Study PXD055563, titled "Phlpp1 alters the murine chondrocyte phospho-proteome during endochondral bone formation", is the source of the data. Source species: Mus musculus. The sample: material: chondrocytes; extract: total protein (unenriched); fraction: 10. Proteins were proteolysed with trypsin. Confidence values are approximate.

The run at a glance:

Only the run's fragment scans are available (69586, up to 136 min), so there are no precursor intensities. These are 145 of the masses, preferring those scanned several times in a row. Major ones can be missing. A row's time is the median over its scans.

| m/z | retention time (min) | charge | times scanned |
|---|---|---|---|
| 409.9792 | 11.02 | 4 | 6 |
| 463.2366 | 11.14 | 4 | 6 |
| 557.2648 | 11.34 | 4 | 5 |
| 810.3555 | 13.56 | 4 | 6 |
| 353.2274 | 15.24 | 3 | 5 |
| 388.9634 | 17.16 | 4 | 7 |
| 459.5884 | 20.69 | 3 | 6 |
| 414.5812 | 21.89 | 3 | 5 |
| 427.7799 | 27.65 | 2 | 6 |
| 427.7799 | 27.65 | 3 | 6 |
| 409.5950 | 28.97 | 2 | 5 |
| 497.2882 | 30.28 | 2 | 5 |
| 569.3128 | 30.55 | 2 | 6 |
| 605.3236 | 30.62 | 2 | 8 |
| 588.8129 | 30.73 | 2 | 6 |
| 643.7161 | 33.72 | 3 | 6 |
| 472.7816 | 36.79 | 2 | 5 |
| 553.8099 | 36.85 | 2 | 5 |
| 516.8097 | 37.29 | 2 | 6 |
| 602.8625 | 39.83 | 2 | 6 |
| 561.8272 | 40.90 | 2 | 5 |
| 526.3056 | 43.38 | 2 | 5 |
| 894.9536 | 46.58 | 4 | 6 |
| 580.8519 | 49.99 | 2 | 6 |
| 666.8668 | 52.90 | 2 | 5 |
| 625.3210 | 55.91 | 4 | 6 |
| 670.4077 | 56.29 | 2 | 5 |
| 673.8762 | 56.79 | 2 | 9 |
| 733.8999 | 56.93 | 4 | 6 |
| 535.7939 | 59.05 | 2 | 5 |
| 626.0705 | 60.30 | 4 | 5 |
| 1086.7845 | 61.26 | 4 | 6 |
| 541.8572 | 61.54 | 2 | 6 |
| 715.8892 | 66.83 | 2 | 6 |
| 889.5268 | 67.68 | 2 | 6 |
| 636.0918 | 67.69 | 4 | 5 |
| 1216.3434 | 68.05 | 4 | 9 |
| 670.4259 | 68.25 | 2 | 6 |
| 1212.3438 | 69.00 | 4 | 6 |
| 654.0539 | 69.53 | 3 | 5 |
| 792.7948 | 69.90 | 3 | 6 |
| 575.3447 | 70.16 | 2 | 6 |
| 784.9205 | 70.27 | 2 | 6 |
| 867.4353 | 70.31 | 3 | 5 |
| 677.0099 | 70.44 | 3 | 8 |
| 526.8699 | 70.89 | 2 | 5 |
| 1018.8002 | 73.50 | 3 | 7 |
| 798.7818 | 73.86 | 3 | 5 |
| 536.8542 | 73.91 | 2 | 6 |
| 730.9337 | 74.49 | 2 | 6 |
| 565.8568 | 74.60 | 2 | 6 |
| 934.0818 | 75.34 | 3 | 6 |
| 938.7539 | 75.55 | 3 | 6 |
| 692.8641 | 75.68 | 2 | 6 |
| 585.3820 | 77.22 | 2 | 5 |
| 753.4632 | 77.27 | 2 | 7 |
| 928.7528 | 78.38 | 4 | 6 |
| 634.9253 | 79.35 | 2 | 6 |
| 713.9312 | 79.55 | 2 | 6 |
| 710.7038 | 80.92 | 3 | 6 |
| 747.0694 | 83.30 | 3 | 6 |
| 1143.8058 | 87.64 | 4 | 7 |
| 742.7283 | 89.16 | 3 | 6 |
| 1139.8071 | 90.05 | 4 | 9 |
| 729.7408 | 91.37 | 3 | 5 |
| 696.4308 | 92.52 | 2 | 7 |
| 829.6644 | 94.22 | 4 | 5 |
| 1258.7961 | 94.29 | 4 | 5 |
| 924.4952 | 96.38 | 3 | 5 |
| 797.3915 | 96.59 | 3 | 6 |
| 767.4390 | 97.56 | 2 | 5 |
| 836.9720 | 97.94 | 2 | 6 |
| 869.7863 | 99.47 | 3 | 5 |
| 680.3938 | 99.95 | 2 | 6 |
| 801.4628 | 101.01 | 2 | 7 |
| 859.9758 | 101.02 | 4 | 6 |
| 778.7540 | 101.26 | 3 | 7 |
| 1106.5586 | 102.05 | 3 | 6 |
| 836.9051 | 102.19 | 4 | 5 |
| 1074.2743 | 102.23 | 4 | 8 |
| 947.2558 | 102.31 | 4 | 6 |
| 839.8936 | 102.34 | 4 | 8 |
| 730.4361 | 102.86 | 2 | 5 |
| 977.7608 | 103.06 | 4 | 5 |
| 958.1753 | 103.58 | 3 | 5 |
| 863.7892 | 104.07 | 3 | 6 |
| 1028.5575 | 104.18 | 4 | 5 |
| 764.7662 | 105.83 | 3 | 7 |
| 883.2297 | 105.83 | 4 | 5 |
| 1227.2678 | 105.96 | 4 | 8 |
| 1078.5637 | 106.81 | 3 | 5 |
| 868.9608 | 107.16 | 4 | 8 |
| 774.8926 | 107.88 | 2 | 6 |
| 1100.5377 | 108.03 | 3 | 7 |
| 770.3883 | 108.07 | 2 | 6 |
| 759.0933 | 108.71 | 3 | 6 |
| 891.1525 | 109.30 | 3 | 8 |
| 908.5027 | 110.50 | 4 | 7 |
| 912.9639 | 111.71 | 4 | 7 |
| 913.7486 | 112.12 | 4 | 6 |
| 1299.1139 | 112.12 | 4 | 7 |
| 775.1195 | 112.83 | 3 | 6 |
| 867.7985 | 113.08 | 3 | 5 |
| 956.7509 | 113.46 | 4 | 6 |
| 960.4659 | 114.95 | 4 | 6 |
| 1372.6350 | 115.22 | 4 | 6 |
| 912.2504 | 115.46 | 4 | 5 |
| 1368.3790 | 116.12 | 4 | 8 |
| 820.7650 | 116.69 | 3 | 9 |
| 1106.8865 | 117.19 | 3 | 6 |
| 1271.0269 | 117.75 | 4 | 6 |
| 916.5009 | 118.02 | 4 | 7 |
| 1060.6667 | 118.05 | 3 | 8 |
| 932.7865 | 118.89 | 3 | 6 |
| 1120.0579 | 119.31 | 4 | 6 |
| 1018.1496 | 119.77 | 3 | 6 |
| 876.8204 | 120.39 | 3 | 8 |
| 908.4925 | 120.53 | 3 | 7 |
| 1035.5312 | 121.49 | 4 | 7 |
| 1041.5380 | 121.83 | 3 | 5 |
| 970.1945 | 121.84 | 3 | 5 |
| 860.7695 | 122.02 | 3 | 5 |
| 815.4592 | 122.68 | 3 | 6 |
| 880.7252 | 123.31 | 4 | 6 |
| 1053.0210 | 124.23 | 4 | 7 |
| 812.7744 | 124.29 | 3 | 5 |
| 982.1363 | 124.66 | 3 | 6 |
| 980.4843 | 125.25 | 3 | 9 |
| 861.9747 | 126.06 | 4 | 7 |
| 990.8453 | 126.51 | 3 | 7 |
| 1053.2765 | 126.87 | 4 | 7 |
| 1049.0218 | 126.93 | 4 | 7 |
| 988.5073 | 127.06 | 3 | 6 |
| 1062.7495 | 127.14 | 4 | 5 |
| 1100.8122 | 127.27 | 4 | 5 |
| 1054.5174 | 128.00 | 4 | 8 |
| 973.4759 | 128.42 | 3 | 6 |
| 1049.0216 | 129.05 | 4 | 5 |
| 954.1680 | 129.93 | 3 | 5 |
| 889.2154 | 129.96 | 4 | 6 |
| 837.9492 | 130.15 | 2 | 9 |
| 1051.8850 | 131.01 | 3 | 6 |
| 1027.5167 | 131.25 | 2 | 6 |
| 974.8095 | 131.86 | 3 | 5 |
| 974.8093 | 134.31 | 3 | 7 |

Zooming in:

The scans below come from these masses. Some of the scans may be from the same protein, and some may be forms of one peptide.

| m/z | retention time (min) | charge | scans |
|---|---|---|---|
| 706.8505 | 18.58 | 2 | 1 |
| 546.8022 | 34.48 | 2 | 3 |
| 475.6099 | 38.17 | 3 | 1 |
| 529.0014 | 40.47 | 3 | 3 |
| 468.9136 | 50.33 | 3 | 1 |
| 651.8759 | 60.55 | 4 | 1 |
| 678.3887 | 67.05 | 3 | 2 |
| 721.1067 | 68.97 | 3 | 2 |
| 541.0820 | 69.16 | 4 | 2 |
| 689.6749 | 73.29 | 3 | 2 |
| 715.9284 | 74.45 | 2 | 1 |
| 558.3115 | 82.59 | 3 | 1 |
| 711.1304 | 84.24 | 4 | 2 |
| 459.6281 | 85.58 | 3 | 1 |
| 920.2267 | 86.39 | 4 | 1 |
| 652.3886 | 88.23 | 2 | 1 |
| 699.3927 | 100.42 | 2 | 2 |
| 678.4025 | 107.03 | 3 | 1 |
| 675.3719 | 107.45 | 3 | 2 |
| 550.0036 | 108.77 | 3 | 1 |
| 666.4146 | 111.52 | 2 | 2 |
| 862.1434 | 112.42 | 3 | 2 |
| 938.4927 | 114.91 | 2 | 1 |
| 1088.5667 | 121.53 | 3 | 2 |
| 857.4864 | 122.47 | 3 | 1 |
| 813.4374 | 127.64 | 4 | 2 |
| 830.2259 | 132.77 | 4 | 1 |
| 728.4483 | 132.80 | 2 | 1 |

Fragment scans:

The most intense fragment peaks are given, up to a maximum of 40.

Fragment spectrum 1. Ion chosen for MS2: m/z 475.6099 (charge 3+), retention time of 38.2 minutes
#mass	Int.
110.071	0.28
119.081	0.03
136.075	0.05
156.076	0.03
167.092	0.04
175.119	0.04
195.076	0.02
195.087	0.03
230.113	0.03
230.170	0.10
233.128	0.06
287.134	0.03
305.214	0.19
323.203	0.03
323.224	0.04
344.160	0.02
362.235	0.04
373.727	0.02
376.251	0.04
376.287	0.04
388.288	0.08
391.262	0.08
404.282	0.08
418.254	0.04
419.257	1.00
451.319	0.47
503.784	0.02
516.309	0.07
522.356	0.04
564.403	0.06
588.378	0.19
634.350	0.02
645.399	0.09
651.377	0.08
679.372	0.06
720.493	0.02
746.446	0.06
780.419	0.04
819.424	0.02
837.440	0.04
Fragment ions: 110.071 = Imm-H; 136.075 = Imm-Y; 167.092 = int(GH-CO); 195.087 = int(GH); 305.214 = whole tag; 323.203 = y3++; 373.727 = y4++; 391.262 = a1+; 419.257 = b1+; 451.319 = y1+; 503.784 = y6++; 516.309 = b2+; 588.378 = y2+; 645.399 = y3+; 651.377 = a3+; 679.372 = b3+; 746.446 = y4+; 780.419 = b4+; 819.424 = b5-H2O+; 837.440 = b5+
Likeliest peptide: [+304.2071]-NPYTGHK[+304.2071] (very strong)

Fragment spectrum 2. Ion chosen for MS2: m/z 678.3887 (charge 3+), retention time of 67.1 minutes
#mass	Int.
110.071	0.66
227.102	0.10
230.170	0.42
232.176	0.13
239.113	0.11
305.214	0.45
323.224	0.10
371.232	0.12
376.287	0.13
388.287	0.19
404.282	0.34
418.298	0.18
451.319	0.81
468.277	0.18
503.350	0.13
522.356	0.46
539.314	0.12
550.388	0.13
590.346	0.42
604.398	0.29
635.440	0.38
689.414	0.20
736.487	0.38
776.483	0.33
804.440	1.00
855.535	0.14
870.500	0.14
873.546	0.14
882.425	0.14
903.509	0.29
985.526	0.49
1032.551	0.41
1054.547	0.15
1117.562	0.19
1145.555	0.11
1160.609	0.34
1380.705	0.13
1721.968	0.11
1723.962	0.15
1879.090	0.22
Fragment ions: 110.071 = Imm-H; 239.113 = int(HT); 305.214 = whole tag; 376.287 = a1+; 404.282 = b1+; 451.319 = y1+; 522.356 = y2+; 590.346 = b3+; 635.440 = y3+; 689.414 = b4+; 736.487 = y4+; 804.440 = b5+; 855.535 = y5-H2O+; 873.546 = y5+; 903.509 = b6+; 1032.551 = b7+; 1160.609 = b8+; 1380.705 = b10-H2O+
Likeliest peptide: [+304.2071]-VGEVDVEQHTLAK[+304.2071] (very strong)

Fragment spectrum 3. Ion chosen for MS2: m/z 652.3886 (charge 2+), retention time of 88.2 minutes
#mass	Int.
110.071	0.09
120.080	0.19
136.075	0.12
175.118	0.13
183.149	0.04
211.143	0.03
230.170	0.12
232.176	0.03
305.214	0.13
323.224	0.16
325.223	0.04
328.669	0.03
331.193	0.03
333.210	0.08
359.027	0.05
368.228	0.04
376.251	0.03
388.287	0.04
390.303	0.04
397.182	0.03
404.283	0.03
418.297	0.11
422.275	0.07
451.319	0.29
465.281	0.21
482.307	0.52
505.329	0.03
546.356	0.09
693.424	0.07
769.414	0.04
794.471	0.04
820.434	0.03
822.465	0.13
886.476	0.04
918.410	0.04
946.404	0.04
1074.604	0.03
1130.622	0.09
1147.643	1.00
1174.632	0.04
Fragment ions: 120.080 = Imm-F; 175.118 = y1+; 305.214 = whole tag; 368.228 = y3-NH3+; 390.303 = a1+; 418.297 = b1+; 465.281 = y4-NH3+; 482.307 = y4+; 546.356 = b2+; 693.424 = b3+; 794.471 = a4+; 822.465 = b4+; 886.476 = y7+
Likeliest peptide: [+304.2071]-LQFEPPLR (strong)

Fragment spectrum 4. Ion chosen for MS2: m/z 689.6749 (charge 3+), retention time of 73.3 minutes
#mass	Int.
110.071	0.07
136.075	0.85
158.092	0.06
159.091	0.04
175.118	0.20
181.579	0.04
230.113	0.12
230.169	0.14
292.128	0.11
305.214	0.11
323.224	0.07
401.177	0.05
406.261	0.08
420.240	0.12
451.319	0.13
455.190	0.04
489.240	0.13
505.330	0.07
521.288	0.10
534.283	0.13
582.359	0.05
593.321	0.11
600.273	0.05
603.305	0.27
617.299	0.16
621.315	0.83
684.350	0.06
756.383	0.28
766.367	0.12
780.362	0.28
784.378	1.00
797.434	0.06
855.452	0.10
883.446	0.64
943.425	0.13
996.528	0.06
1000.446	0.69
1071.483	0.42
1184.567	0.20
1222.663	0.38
Fragment ions: 136.075 = Imm-Y; 158.092 = y1-NH3+; 175.118 = y1+; 292.128 = int(YQ); 305.214 = whole tag; 401.177 = y3-NH3+; 420.240 = b1+; 455.190 = int(YYQ); 489.240 = y4+; 534.283 = b2+; 593.321 = a3+; 600.273 = y5-NH3+; 603.305 = b3-H2O+; 617.299 = y5+; 621.315 = b3+; 756.383 = a4+; 766.367 = b4-H2O+; 780.362 = y6+; 784.378 = b4+; 855.452 = a5+; 883.446 = b5+; 943.425 = y7+; 996.528 = b6+; 1000.446 = y8+; 1071.483 = y9+; 1184.567 = y10+
Likeliest peptide: [+304.2071]-DNSYVIAGYYQANER (very strong)

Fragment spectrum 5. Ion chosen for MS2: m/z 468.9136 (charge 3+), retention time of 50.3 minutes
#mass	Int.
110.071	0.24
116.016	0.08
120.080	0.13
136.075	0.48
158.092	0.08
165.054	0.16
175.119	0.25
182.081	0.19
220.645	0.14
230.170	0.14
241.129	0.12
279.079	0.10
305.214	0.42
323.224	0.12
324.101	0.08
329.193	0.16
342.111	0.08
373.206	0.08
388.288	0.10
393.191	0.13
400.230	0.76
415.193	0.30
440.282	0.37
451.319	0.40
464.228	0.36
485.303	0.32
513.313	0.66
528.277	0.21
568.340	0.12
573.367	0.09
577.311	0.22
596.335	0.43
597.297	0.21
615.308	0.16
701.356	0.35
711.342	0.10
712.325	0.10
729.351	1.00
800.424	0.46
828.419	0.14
Fragment ions: nothing assigned
Likeliest peptide: no confident match

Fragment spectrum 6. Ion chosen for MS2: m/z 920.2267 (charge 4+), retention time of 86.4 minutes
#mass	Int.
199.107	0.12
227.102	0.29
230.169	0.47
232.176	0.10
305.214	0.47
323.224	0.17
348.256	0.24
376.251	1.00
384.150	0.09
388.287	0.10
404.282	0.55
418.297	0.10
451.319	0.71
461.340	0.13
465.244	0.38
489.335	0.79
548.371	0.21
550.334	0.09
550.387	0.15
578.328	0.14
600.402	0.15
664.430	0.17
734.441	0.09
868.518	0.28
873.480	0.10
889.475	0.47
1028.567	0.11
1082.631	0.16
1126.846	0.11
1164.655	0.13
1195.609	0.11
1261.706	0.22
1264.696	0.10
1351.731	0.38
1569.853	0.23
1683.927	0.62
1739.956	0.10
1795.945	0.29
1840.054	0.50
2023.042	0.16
Fragment ions: 305.214 = whole tag; 404.282 = b1+; 451.319 = y1+; 600.402 = b3+; 889.475 = b5+; 1569.853 = y10+; 1795.945 = y12+
Likeliest peptide: [+304.2071]-VPVC[+57.0215]EPEVELAEPEPEPELEHVREEK[+304.2071] (weak)

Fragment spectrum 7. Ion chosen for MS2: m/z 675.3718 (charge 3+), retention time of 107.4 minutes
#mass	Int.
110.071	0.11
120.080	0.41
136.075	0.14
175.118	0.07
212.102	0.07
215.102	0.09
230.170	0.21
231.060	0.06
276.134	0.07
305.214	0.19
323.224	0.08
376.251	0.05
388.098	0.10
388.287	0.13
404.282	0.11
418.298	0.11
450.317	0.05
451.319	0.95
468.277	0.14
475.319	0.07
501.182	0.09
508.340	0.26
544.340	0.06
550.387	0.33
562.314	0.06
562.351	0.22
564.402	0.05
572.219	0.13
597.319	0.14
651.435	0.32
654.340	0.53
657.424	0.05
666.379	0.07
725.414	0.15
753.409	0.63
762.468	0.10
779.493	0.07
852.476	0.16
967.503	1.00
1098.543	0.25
Fragment ions: 120.080 = Imm-F; 136.075 = Imm-Y; 215.102 = int(VD); 276.134 = int(FQ); 305.214 = whole tag; 451.319 = y1+; 468.277 = b1+; 550.387 = y2+; 597.319 = b2+; 651.435 = y3+; 654.340 = b3+; 725.414 = a4+; 753.409 = b4+; 762.468 = y4-NH3+; 779.493 = y4+; 852.476 = b5+; 967.503 = b6+; 1098.543 = b7+
Likeliest peptide: [+304.2071]-YEGVVDMFQTVK[+304.2071] (very strong)

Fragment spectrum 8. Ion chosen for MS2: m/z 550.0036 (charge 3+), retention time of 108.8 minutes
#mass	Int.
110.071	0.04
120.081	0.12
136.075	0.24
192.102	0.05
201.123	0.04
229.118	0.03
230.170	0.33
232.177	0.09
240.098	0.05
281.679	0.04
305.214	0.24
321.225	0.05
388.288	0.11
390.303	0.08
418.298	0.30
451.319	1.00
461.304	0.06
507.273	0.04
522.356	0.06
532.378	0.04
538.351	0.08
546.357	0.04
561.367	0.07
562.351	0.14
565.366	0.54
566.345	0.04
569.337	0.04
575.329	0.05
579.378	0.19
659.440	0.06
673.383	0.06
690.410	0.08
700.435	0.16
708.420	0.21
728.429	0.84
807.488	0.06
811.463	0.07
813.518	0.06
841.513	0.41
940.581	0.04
Fragment ions: 120.081 = Imm-F; 136.075 = Imm-Y; 201.123 = int(VE-CO); 229.118 = int(VE); 281.679 = y2-NH3++; 305.214 = whole tag; 390.303 = a1+; 418.298 = b1+; 451.319 = y1+; 561.367 = y2-H2O+; 562.351 = y2-NH3+; 565.366 = b2+; 579.378 = y2+; 690.410 = y3-H2O+; 700.435 = a3+; 708.420 = y3+; 728.429 = b3+; 807.488 = y4+; 813.518 = a4+; 841.513 = b4+; 940.581 = b5+
Likeliest peptide: [+304.2071]-IFYLVEQK[+304.2071] (very strong)

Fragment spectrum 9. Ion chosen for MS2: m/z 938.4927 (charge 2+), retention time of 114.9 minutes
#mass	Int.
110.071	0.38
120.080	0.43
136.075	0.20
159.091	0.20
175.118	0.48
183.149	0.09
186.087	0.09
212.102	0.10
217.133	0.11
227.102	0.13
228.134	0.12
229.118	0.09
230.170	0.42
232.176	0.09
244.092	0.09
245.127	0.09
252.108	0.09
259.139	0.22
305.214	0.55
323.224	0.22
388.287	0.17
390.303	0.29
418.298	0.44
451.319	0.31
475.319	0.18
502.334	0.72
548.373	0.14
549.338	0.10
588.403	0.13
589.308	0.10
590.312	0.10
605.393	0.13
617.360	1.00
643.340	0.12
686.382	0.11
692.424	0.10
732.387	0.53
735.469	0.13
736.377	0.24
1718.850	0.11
Fragment ions: 120.080 = Imm-F; 136.075 = Imm-Y; 175.118 = y1+; 229.118 = int(DL); 259.139 = y2-NH3+; 305.214 = whole tag; 390.303 = a1+; 418.298 = b1+; 475.319 = b2+; 502.334 = y4+; 588.403 = b3+; 617.360 = y5+; 732.387 = y6+; 735.469 = b4+
Likeliest peptide: [+304.2071]-IGLFYMDN[+0.9840]DLITR (very strong)

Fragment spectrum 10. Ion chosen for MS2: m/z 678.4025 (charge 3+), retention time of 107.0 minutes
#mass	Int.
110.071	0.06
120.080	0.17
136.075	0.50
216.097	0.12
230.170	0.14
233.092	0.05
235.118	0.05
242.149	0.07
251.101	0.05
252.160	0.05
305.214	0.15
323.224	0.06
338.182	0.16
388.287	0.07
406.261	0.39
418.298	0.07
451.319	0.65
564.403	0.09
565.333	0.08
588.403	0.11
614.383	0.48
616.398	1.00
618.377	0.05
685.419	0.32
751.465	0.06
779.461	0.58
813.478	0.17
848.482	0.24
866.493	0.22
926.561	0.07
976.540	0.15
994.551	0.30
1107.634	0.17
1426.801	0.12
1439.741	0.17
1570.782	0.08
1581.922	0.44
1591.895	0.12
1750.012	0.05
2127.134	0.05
Fragment ions: 136.075 = Imm-Y; 216.097 = int(SQ); 233.092 = int(YS-H2O); 242.149 = int(QL); 251.101 = int(YS); 305.214 = whole tag; 406.261 = b1+; 451.319 = y1+; 588.403 = a3+; 614.383 = y2+; 616.398 = b3+; 685.419 = y3+; 751.465 = a4+; 779.461 = b4+; 813.478 = y4+; 848.482 = b5-H2O+; 866.493 = b5+; 926.561 = y5+; 976.540 = b6-H2O+; 994.551 = b6+; 1107.634 = b7+
Likeliest peptide: [+304.2071]-TPLYSQLLQAYK[+304.2071] (very strong)

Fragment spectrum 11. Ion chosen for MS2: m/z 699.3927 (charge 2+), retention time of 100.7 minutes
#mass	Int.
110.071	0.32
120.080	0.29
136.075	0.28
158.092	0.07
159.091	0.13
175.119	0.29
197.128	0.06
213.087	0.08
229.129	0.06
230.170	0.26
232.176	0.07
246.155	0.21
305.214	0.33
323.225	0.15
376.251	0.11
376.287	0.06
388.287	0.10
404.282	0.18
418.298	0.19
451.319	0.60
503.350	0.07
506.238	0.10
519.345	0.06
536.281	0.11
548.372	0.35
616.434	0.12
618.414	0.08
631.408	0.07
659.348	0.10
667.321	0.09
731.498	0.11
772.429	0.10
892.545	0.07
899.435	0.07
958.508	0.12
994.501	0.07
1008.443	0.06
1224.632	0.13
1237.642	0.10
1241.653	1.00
Fragment ions: 120.080 = Imm-F; 158.092 = y1-NH3+; 175.119 = y1+; 229.129 = y2-NH3+; 246.155 = y2+; 305.214 = whole tag; 376.287 = a1+; 404.282 = b1+; 503.350 = b2+; 506.238 = y4+; 616.434 = b3+; 892.545 = b5+; 994.501 = y8+
Likeliest peptide: [+304.2071]-VVLFEMEAR (very strong)

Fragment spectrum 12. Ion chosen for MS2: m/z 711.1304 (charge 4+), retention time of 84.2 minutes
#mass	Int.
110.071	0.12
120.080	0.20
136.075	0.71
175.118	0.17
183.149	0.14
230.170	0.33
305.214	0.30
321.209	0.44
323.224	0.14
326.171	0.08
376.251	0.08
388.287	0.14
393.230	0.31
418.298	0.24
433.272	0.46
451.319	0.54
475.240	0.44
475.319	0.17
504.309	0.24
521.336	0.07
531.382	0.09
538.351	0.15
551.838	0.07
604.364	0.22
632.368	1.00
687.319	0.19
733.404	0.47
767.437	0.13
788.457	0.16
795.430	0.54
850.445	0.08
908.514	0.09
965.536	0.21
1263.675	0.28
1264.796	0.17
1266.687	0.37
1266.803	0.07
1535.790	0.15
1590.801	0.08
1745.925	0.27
Fragment ions: 110.071 = Imm-H; 120.080 = Imm-F; 136.075 = Imm-Y; 175.118 = y1+; 305.214 = whole tag; 326.171 = int(PIN[+0.9840]); 433.272 = b1+; 475.240 = y3+; 504.309 = b2+; 632.368 = b3+; 687.319 = y5+; 767.437 = a4+; 795.430 = b4+; 908.514 = b5+; 965.536 = b6+; 1266.687 = y7+; 1535.790 = y10+; 1745.925 = y12+
Likeliest peptide: [+304.2071]-QAQYLGMPIN[+0.9840]GPFK[+304.2071]PDHYR (strong)

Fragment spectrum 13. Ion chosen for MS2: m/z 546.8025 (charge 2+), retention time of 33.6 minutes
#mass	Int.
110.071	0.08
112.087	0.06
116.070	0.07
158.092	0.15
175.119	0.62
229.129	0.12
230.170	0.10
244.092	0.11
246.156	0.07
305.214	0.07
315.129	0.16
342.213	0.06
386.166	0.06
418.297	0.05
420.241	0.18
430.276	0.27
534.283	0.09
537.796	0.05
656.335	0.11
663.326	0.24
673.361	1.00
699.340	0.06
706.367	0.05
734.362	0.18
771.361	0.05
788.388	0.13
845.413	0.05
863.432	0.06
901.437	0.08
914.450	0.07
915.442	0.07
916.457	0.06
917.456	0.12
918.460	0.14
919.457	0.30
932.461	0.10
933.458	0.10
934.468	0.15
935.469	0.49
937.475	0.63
Fragment ions: 112.087 = Imm-R-NH3; 158.092 = y1-NH3+; 175.119 = y1+; 229.129 = y2-NH3+; 244.092 = int(NE); 246.156 = y2+; 305.214 = whole tag; 315.129 = int(NEA); 342.213 = y3-NH3+; 420.241 = b1+; 430.276 = y4+; 534.283 = b2+; 537.796 = prec-H2O++; 656.335 = y6-NH3+; 663.326 = b3+; 673.361 = y6+; 706.367 = a4+; 734.362 = b4+
Likeliest peptide: [+304.2071]-N[+0.9840]NEALAR (very strong)

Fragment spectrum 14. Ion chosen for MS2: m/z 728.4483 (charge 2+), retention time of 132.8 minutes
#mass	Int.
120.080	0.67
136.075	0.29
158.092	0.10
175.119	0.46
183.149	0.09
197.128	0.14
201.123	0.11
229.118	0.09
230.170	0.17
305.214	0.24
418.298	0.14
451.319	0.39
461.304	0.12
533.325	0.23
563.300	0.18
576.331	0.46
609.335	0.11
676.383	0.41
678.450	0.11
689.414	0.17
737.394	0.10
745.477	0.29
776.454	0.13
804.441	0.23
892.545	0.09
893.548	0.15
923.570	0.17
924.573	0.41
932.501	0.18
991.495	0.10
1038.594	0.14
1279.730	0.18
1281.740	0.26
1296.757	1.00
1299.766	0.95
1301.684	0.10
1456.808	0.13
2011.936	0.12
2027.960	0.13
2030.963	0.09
Fragment ions: 120.080 = Imm-F; 136.075 = Imm-Y; 158.092 = y1-NH3+; 175.119 = y1+; 305.214 = whole tag; 418.298 = b1+; 533.325 = b2+; 745.477 = b4+; 892.545 = b5+; 923.570 = y7+; 1038.594 = y8+
Likeliest peptide: [+304.2071]-LDIVFYLLR (very strong)

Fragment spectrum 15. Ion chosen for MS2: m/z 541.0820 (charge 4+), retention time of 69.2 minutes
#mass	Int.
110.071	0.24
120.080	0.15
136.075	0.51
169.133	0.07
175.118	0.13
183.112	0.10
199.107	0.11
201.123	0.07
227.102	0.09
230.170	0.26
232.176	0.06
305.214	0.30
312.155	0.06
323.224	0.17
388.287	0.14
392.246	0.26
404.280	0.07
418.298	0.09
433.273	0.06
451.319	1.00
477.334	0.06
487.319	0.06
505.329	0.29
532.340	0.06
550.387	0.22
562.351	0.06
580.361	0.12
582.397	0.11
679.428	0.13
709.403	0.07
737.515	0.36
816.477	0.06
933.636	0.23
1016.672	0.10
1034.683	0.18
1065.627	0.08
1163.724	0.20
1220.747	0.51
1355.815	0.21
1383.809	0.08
Fragment ions: 136.075 = Imm-Y; 183.112 = int(VT-H2O); 201.123 = int(VT); 305.214 = whole tag; 451.319 = y1+; 550.387 = y2+; 679.428 = y3+; 737.515 = b1+; 933.636 = b3+; 1016.672 = b4-H2O+; 1034.683 = b4+; 1163.724 = b5+; 1220.747 = b6+; 1355.815 = a7+; 1383.809 = b7+
Likeliest peptide: [+304.2071]-K[+304.2071]PVTEGYVEVK[+304.2071] (very strong)

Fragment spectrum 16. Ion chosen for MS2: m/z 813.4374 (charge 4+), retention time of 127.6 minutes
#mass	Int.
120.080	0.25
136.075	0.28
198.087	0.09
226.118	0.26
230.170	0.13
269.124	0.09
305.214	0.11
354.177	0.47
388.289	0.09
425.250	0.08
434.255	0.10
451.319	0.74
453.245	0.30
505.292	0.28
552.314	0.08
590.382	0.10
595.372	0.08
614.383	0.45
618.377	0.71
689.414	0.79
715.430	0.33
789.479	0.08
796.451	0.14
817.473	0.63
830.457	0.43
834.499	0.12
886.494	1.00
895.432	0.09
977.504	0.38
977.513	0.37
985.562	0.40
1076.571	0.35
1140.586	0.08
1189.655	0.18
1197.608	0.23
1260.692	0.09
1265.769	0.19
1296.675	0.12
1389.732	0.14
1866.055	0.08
Fragment ions: 120.080 = Imm-F; 136.075 = Imm-Y; 226.118 = int(PQ); 305.214 = whole tag; 354.177 = int(PQQ); 434.255 = b1+; 451.319 = y1+; 453.245 = int(PQQV); 505.292 = b2+; 552.314 = int(PQQVV); 590.382 = a3+; 614.383 = y2+; 618.377 = b3+; 689.414 = b4+; 715.430 = y3+; 789.479 = a5+; 817.473 = b5+; 830.457 = y4+; 977.504 = b6+; 1076.571 = b7+; 1140.586 = y6+; 1189.655 = b8+; 1197.608 = y7+; 1260.692 = b9+; 1296.675 = y8+; 1389.732 = b10+
Likeliest peptide: [+304.2071]-EALAQC[+57.0215]VLAEIPQQVVGYFN[+0.9840]TYK[+304.2071] (very strong)

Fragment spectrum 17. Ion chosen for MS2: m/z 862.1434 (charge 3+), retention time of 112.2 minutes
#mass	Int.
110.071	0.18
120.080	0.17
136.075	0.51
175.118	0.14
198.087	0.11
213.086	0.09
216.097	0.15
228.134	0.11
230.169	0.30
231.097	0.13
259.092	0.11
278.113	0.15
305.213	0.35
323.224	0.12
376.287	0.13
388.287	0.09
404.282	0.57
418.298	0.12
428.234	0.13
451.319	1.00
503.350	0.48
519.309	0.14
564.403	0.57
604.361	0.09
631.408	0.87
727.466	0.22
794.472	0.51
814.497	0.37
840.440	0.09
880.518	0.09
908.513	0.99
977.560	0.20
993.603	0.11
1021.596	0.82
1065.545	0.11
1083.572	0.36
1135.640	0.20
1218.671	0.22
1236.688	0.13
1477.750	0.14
Fragment ions: 136.075 = Imm-Y; 198.087 = int(NT-H2O); 213.086 = int(TE-H2O); 216.097 = int(NT); 228.134 = int(VQ); 231.097 = int(TE); 259.092 = int(EE); 278.113 = int(YN); 305.213 = whole tag; 376.287 = a1+; 404.282 = b1+; 451.319 = y1+; 503.350 = b2+; 564.403 = y2+; 631.408 = b3+; 727.466 = y3+; 794.472 = b4+; 814.497 = y4+; 880.518 = a5+; 908.513 = b5+; 977.560 = y5+; 993.603 = a6+; 1021.596 = b6+; 1135.640 = b7+; 1218.671 = b8-H2O+; 1236.688 = b8+; 1477.750 = b10-NH3+
Likeliest peptide: [+304.2071]-VVQYNINTEELYSYLK[+304.2071] (very strong)

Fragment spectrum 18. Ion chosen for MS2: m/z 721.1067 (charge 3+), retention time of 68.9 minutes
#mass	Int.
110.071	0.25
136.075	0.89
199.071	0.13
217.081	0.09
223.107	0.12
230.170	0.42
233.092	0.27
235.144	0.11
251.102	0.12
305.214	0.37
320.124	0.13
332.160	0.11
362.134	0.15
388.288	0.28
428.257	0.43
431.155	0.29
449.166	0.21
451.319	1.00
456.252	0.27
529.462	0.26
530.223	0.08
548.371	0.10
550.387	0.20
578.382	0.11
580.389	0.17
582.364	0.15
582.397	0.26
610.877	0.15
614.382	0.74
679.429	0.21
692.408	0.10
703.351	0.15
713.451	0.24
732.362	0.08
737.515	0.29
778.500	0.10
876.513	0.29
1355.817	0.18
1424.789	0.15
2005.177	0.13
The same neutral mass as scan 15, in a different charge state and at about the same time. Recurring here: that scan's b1+, y1+, y2+ and y3+.
Fragment ions: 136.075 = Imm-Y; 305.214 = whole tag; 451.319 = y1+; 550.387 = y2+; 582.364 = b5++; 610.877 = b6++; 679.429 = y3+; 692.408 = b7++; 737.515 = b1+; 778.500 = y4+; 1424.789 = y10+
Likeliest peptide: [+304.2071]-K[+304.2071]PVTEGYVEVK[+304.2071] (very strong)

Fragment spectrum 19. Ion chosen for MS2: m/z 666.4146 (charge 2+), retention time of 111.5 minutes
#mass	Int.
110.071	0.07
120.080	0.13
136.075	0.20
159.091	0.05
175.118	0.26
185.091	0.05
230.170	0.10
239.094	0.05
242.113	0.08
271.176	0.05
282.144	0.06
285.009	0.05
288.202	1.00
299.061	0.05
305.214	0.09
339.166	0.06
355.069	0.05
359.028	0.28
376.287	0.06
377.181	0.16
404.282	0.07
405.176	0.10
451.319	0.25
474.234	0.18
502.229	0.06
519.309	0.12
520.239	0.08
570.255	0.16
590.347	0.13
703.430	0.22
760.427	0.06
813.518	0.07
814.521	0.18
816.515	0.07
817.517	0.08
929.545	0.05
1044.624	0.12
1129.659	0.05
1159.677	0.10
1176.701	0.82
Fragment ions: 175.118 = y1+; 271.176 = y2-NH3+; 288.202 = y2+; 305.214 = whole tag; 376.287 = a1+; 404.282 = b1+; 519.309 = b2+; 590.347 = b3+; 703.430 = b4+; 813.518 = y7+; 816.515 = b5+; 1044.624 = b7+
Likeliest peptide: [+304.2071]-VDALLIDLR (very strong)

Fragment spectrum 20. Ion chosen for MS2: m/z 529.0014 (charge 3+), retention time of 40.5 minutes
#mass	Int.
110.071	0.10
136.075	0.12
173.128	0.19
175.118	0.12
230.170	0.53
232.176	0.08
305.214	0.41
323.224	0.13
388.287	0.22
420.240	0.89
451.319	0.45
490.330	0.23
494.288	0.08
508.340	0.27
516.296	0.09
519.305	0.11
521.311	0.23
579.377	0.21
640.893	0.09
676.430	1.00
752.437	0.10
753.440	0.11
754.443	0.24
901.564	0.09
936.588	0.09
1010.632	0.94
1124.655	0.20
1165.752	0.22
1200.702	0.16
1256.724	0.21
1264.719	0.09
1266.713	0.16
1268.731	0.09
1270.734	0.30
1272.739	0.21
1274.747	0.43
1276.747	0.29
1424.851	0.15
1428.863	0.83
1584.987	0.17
Fragment ions: 305.214 = whole tag; 420.240 = b1+; 451.319 = y1+; 490.330 = y2-H2O+; 508.340 = y2+; 579.377 = y3+; 676.430 = y4+; 1165.752 = y6+; 1584.987 = prec+
Likeliest peptide: [+304.2071]-N[+0.9840]GK[+304.2071]PAGK[+304.2071] (very strong)

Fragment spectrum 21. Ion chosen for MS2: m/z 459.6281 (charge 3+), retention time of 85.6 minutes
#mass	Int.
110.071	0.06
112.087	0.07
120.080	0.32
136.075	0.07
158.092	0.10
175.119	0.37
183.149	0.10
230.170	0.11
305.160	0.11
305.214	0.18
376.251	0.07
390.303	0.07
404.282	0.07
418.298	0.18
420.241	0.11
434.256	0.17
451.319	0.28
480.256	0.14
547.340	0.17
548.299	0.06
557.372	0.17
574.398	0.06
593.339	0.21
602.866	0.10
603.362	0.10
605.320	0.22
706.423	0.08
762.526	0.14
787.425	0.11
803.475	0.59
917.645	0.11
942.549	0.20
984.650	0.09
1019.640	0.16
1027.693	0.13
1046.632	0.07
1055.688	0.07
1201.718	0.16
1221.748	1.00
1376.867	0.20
Fragment ions: 112.087 = Imm-R-NH3; 120.080 = Imm-F; 158.092 = y1-NH3+; 175.119 = y1+; 305.160 = y2-NH3+; 305.214 = whole tag; 390.303 = a1+; 418.298 = b1+; 480.256 = y4+; 557.372 = b2-NH3+; 574.398 = b2+; 593.339 = y5+; 706.423 = y6+; 803.475 = y7+; 942.549 = y8-NH3+; 984.650 = b6+; 1027.693 = a7+; 1055.688 = b7+; 1376.867 = prec+
Likeliest peptide: [+304.2071]-IRPILSAFR (very strong)

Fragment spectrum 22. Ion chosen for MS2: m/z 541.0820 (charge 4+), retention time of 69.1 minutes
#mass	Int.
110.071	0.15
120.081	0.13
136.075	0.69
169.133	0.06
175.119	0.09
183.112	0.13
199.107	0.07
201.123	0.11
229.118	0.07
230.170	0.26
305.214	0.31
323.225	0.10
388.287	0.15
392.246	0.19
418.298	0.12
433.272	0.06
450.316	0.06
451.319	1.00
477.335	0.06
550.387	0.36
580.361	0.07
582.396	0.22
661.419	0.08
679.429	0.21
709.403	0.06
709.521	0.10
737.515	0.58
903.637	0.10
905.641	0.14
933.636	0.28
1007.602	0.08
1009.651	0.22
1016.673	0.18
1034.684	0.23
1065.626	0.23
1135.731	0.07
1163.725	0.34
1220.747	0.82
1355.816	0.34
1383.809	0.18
The same precursor as scan 15 and at about the same time. Recurring here: scan 15's b3+, b4+, b5+, b6+, b7+, y1+, y2+ and y3+.
Fragment ions: 136.075 = Imm-Y; 183.112 = int(VT-H2O); 201.123 = int(VT); 229.118 = int(VE); 305.214 = whole tag; 451.319 = y1+; 550.387 = y2+; 661.419 = y3-H2O+; 679.429 = y3+; 709.521 = a1+; 737.515 = b1+; 905.641 = a3+; 933.636 = b3+; 1016.673 = b4-H2O+; 1034.684 = b4+; 1135.731 = a5+; 1163.725 = b5+; 1220.747 = b6+; 1355.816 = a7+; 1383.809 = b7+
Likeliest peptide: [+304.2071]-K[+304.2071]PVTEGYVEVK[+304.2071] (very strong)

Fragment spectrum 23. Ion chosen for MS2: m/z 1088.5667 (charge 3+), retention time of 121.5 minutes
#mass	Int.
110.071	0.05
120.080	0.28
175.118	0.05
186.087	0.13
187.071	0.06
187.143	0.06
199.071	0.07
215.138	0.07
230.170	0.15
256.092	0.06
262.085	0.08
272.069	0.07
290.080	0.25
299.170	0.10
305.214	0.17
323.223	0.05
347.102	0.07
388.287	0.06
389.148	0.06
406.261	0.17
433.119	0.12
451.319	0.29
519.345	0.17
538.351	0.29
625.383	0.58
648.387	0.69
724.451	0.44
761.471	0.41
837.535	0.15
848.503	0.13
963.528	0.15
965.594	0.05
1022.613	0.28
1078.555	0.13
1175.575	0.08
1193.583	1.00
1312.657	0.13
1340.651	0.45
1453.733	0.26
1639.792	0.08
Fragment ions: 120.080 = Imm-F; 186.087 = int(GQ); 187.071 = int(GE); 187.143 = int(TL-CO); 215.138 = int(TL); 262.085 = int(EC[+57.0215]-CO); 272.069 = int(EC[+57.0215]-H2O); 290.080 = int(EC[+57.0215]); 299.170 = int(LGQ); 305.214 = whole tag; 347.102 = int(GEC[+57.0215]); 389.148 = int(C[+57.0215]EV); 406.261 = b1+; 433.119 = int(SDDD); 451.319 = y1+; 519.345 = b2+; 538.351 = y2+; 625.383 = y3+; 648.387 = b3+; 724.451 = y4+; 761.471 = b4+; 837.535 = y5+; 848.503 = b5+; 963.528 = b6+; 965.594 = y6+; 1022.613 = y7+; 1078.555 = b7+; 1175.575 = b8-H2O+; 1193.583 = b8+; 1312.657 = a9+; 1340.651 = b9+; 1453.733 = b10+; 1639.792 = b12+
Likeliest peptide: [+304.2071]-TIELSDDDFLGEC[+57.0215]EVTLGQIVSSK[+304.2071] (very strong)

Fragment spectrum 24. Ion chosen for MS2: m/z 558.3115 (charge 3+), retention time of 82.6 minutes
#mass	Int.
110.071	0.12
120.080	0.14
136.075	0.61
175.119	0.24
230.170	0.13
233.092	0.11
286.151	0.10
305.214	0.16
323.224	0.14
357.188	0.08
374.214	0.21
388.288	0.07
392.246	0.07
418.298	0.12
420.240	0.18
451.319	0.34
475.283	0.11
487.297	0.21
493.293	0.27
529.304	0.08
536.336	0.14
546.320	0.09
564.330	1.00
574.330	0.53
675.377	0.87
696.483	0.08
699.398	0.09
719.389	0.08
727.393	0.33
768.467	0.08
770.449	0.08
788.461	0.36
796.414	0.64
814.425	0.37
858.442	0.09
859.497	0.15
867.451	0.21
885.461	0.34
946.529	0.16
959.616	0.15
Fragment ions: 136.075 = Imm-Y; 175.119 = y1+; 286.151 = y2-NH3+; 305.214 = whole tag; 357.188 = y3-NH3+; 374.214 = y3+; 392.246 = b1+; 475.283 = b2-H2O+; 487.297 = y4+; 493.293 = b2+; 536.336 = a3+; 546.320 = b3-H2O+; 564.330 = b3+; 574.330 = y5+; 675.377 = y6+; 699.398 = a4+; 727.393 = b4+; 770.449 = y7-H2O+; 788.461 = y7+; 796.414 = b5-H2O+; 814.425 = b5+; 859.497 = y8+; 867.451 = b6-H2O+; 885.461 = b6+; 946.529 = y9+
Likeliest peptide: [+304.2071]-STAYSALTSIAQR (very strong)

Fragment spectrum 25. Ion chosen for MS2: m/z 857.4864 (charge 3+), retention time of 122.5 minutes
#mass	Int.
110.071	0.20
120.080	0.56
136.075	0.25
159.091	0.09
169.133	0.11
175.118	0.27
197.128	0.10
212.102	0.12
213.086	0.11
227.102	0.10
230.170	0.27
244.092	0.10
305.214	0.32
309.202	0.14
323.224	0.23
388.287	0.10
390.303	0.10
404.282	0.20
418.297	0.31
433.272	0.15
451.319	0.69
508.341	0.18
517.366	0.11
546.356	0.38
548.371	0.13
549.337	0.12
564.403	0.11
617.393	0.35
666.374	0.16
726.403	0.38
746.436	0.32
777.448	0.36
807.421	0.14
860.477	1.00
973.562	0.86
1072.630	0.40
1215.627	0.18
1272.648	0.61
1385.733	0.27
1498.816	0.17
Fragment ions: 110.071 = Imm-H; 120.080 = Imm-F; 175.118 = y1+; 244.092 = int(EN); 305.214 = whole tag; 433.272 = b1+; 546.356 = b2+; 617.393 = b3+; 726.403 = y6+; 746.436 = b4+; 860.477 = b5+; 973.562 = b6+; 1072.630 = b7+; 1215.627 = y11+; 1272.648 = y12+; 1385.733 = y13+; 1498.816 = y14+
Likeliest peptide: [+304.2071]-QLAENLVIIGGTSMLPGFLHR (very strong)

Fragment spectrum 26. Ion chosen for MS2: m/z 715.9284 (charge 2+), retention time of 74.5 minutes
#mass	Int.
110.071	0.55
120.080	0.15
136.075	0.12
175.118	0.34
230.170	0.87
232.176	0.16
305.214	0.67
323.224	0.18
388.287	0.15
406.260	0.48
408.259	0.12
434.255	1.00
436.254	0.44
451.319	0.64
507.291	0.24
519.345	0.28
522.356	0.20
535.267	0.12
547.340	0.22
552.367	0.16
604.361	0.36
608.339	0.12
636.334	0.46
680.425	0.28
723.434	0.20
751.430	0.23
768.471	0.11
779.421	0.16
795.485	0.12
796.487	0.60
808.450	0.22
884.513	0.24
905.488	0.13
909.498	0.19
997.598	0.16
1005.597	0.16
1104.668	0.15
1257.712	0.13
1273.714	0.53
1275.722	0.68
Fragment ions: 120.080 = Imm-F; 305.214 = whole tag; 406.260 = a1+; 434.255 = b1+; 451.319 = y1+; 519.345 = a2+; 522.356 = y2+; 547.340 = b2+; 604.361 = b3+; 680.425 = y4+; 723.434 = a4+; 751.430 = b4+; 808.450 = b5+; 884.513 = y6+; 909.498 = b6+; 997.598 = y7+
Likeliest peptide: [+304.2071]-ELGFGTAK[+304.2071] (very strong)

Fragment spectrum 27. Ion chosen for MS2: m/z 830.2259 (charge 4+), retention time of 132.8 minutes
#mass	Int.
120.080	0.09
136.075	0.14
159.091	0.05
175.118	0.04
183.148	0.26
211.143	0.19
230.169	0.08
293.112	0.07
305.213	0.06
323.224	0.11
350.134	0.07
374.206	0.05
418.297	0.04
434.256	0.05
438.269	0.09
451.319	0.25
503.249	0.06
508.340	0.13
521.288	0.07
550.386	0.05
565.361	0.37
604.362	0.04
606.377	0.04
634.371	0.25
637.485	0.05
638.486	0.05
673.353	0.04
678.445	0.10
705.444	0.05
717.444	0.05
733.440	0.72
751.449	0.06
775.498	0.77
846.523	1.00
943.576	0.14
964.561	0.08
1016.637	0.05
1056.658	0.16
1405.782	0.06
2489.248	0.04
Fragment ions: 136.075 = Imm-Y; 159.091 = Imm-W; 183.148 = int(LP-CO); 211.143 = int(LP); 293.112 = int(YE); 305.213 = whole tag; 350.134 = int(YEG); 374.206 = int(PIY); 434.256 = b1+; 438.269 = int(PILN); 451.319 = y1+; 503.249 = int(PIYE); 508.340 = y2+; 521.288 = b2+; 565.361 = y3+; 606.377 = a3+; 634.371 = b3+; 673.353 = int(PIYEGI); 678.445 = y4+; 705.444 = a4+; 733.440 = b4+; 775.498 = y5+; 846.523 = b5+; 943.576 = b6+; 1016.637 = y8+; 1056.658 = b7+; 1405.782 = b10+
Likeliest peptide: [+304.2071]-ESLVLPIYEGIPILNC[+57.0215]WGALPLGGK[+304.2071] (very strong)

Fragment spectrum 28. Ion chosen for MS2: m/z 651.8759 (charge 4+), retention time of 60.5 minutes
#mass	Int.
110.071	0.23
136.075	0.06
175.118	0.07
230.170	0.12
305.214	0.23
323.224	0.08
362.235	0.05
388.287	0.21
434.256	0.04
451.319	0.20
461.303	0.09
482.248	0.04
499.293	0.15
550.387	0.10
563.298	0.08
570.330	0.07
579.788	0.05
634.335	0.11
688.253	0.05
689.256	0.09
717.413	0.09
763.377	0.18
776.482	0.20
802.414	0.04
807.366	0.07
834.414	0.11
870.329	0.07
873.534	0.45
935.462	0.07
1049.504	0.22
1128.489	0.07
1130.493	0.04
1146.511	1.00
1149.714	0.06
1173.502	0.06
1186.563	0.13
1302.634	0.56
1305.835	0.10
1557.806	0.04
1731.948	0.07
Fragment ions: 110.071 = Imm-H; 305.214 = whole tag; 434.256 = b1+; 451.319 = y1+; 550.387 = y2+; 563.298 = b2+; 634.335 = b3+; 763.377 = b4+; 776.482 = y4+; 834.414 = b5+; 873.534 = y5+; 935.462 = b6+; 1049.504 = b7+; 1186.563 = b8+; 1305.835 = y6+; 1731.948 = b10+
Likeliest peptide: [+304.2071]-EEAEATNHLK[+304.2071]PPEVK[+304.2071] (very strong)

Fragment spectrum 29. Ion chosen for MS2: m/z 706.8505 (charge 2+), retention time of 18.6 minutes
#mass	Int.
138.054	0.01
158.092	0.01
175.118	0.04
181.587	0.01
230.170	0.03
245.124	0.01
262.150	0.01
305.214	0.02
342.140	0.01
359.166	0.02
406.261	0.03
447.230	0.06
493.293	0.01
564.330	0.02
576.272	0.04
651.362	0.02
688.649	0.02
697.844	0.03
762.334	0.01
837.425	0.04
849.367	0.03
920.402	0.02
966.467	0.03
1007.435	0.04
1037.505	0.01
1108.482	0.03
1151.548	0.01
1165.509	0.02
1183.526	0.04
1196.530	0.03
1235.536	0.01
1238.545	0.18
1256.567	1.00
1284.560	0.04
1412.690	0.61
Fragment ions: 158.092 = y1-NH3+; 175.118 = y1+; 245.124 = y2-NH3+; 262.150 = y2+; 305.214 = whole tag; 359.166 = y3-NH3+; 406.261 = b1+; 447.230 = y4+; 493.293 = b2+; 564.330 = b3+; 576.272 = y5+; 651.362 = b4+; 697.844 = prec-H2O++; 762.334 = y7+; 837.425 = b6+; 849.367 = y8+; 920.402 = y9+; 966.467 = b7+; 1007.435 = y10+; 1037.505 = b8+; 1151.548 = b9+; 1412.690 = prec+
Likeliest peptide: [+304.2071]-TSASGEEANSR (very strong)

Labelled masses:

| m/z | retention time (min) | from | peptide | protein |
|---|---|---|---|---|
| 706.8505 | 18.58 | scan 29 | [+304.2071]-TSASGEEANSR | Pdlim1 |
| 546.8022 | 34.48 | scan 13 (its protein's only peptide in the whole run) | [+304.2071]-N[+0.9840]NEALAR | Itgav (rests on one peptide) |
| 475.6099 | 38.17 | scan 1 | [+304.2071]-NPYTGHK[+304.2071] | Map4k5 (or a close relative) |
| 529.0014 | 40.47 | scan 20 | [+304.2071]-N[+0.9840]GK[+304.2071]PAGK[+304.2071] | Cpne3 |
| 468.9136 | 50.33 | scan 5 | unknown | - |
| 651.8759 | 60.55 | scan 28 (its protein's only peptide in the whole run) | [+304.2071]-EEAEATNHLK[+304.2071]PPEVK[+304.2071] | Ashwin (Q922M7) (rests on one peptide) |
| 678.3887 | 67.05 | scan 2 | [+304.2071]-VGEVDVEQHTLAK[+304.2071] | Ccnb1 |
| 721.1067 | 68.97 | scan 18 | [+304.2071]-K[+304.2071]PVTEGYVEVK[+304.2071] | Loxl2 |
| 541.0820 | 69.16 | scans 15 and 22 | [+304.2071]-K[+304.2071]PVTEGYVEVK[+304.2071] | Loxl2 |
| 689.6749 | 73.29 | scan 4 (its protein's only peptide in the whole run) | [+304.2071]-DNSYVIAGYYQANER | Emc8 (rests on one peptide) |
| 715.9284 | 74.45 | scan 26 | [+304.2071]-ELGFGTAK[+304.2071] | Loxl2 |
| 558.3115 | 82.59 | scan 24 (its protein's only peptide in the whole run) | [+304.2071]-STAYSALTSIAQR | Nubp2 (rests on one peptide) |
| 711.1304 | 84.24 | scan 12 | [+304.2071]-QAQYLGMPIN[+0.9840]GPFK[+304.2071]PDHYR | Ahcy |
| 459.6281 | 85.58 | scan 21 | [+304.2071]-IRPILSAFR | Loxl2 |
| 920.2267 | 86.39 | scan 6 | [+304.2071]-VPVC[+57.0215]EPEVELAEPEPEPELEHVREEK[+304.2071] (uncertain) | Ccnb1, if the peptide is right |
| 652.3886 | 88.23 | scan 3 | [+304.2071]-LQFEPPLR | Map4k5 |
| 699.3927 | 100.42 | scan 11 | [+304.2071]-VVLFEMEAR | Cpne3 |
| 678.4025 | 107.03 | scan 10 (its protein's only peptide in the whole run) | [+304.2071]-TPLYSQLLQAYK[+304.2071] | Med27 (rests on one peptide) |
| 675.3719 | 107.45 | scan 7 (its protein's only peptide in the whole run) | [+304.2071]-YEGVVDMFQTVK[+304.2071] | Ptprf (rests on one peptide) |
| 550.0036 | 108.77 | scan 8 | [+304.2071]-IFYLVEQK[+304.2071] | Hars2 |
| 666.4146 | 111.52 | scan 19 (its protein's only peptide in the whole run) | [+304.2071]-VDALLIDLR | Med6 (rests on one peptide) |
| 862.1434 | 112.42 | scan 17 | [+304.2071]-VVQYNINTEELYSYLK[+304.2071] | Actr10 |
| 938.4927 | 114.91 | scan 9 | [+304.2071]-IGLFYMDN[+0.9840]DLITR | Psmd6 |
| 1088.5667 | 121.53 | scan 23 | [+304.2071]-TIELSDDDFLGEC[+57.0215]EVTLGQIVSSK[+304.2071] | Cpne3 |
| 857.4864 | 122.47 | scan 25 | [+304.2071]-QLAENLVIIGGTSMLPGFLHR | Actr10 |
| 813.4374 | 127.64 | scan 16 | [+304.2071]-EALAQC[+57.0215]VLAEIPQQVVGYFN[+0.9840]TYK[+304.2071] | Cpne3 |
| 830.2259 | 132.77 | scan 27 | [+304.2071]-ESLVLPIYEGIPILNC[+57.0215]WGALPLGGK[+304.2071] | Actr10 |
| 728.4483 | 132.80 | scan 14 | [+304.2071]-LDIVFYLLR | Psmd6 |

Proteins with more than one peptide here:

- Scans 1 and 3: 2 peptides of Mitogen-activated protein kinase kinase kinase kinase 5 (Map4k5, Q8BPM2). These scans cover residues 342-349 and 631-637 of its 847 residues. 1 of the peptides could also come from a close relative.
- Scans 9 and 14: 2 peptides of 26S proteasome non-ATPase regulatory subunit 6 (Psmd6, Q99JI4). These scans cover residues 138-159 of its 389 residues.
- Scans 11, 16, 20 and 23: 4 peptides of Copine-3 (Cpne3, Q8BT60). These scans cover residues 86-109, 119-125, 140-148 and 501-523 of its 533 residues.
- Scans 15, 18, 21, 22 and 26: 3 peptides of Lysyl oxidase homolog 2 (Loxl2, P58022). These scans cover residues 191-199, 202-212 and 369-376 of its 776 residues.
- Scans 17, 25 and 27: 3 peptides of Actin-related protein 10 (Actr10, Q9QZB7). These scans cover residues 54-69, 145-169 and 298-318 of its 417 residues.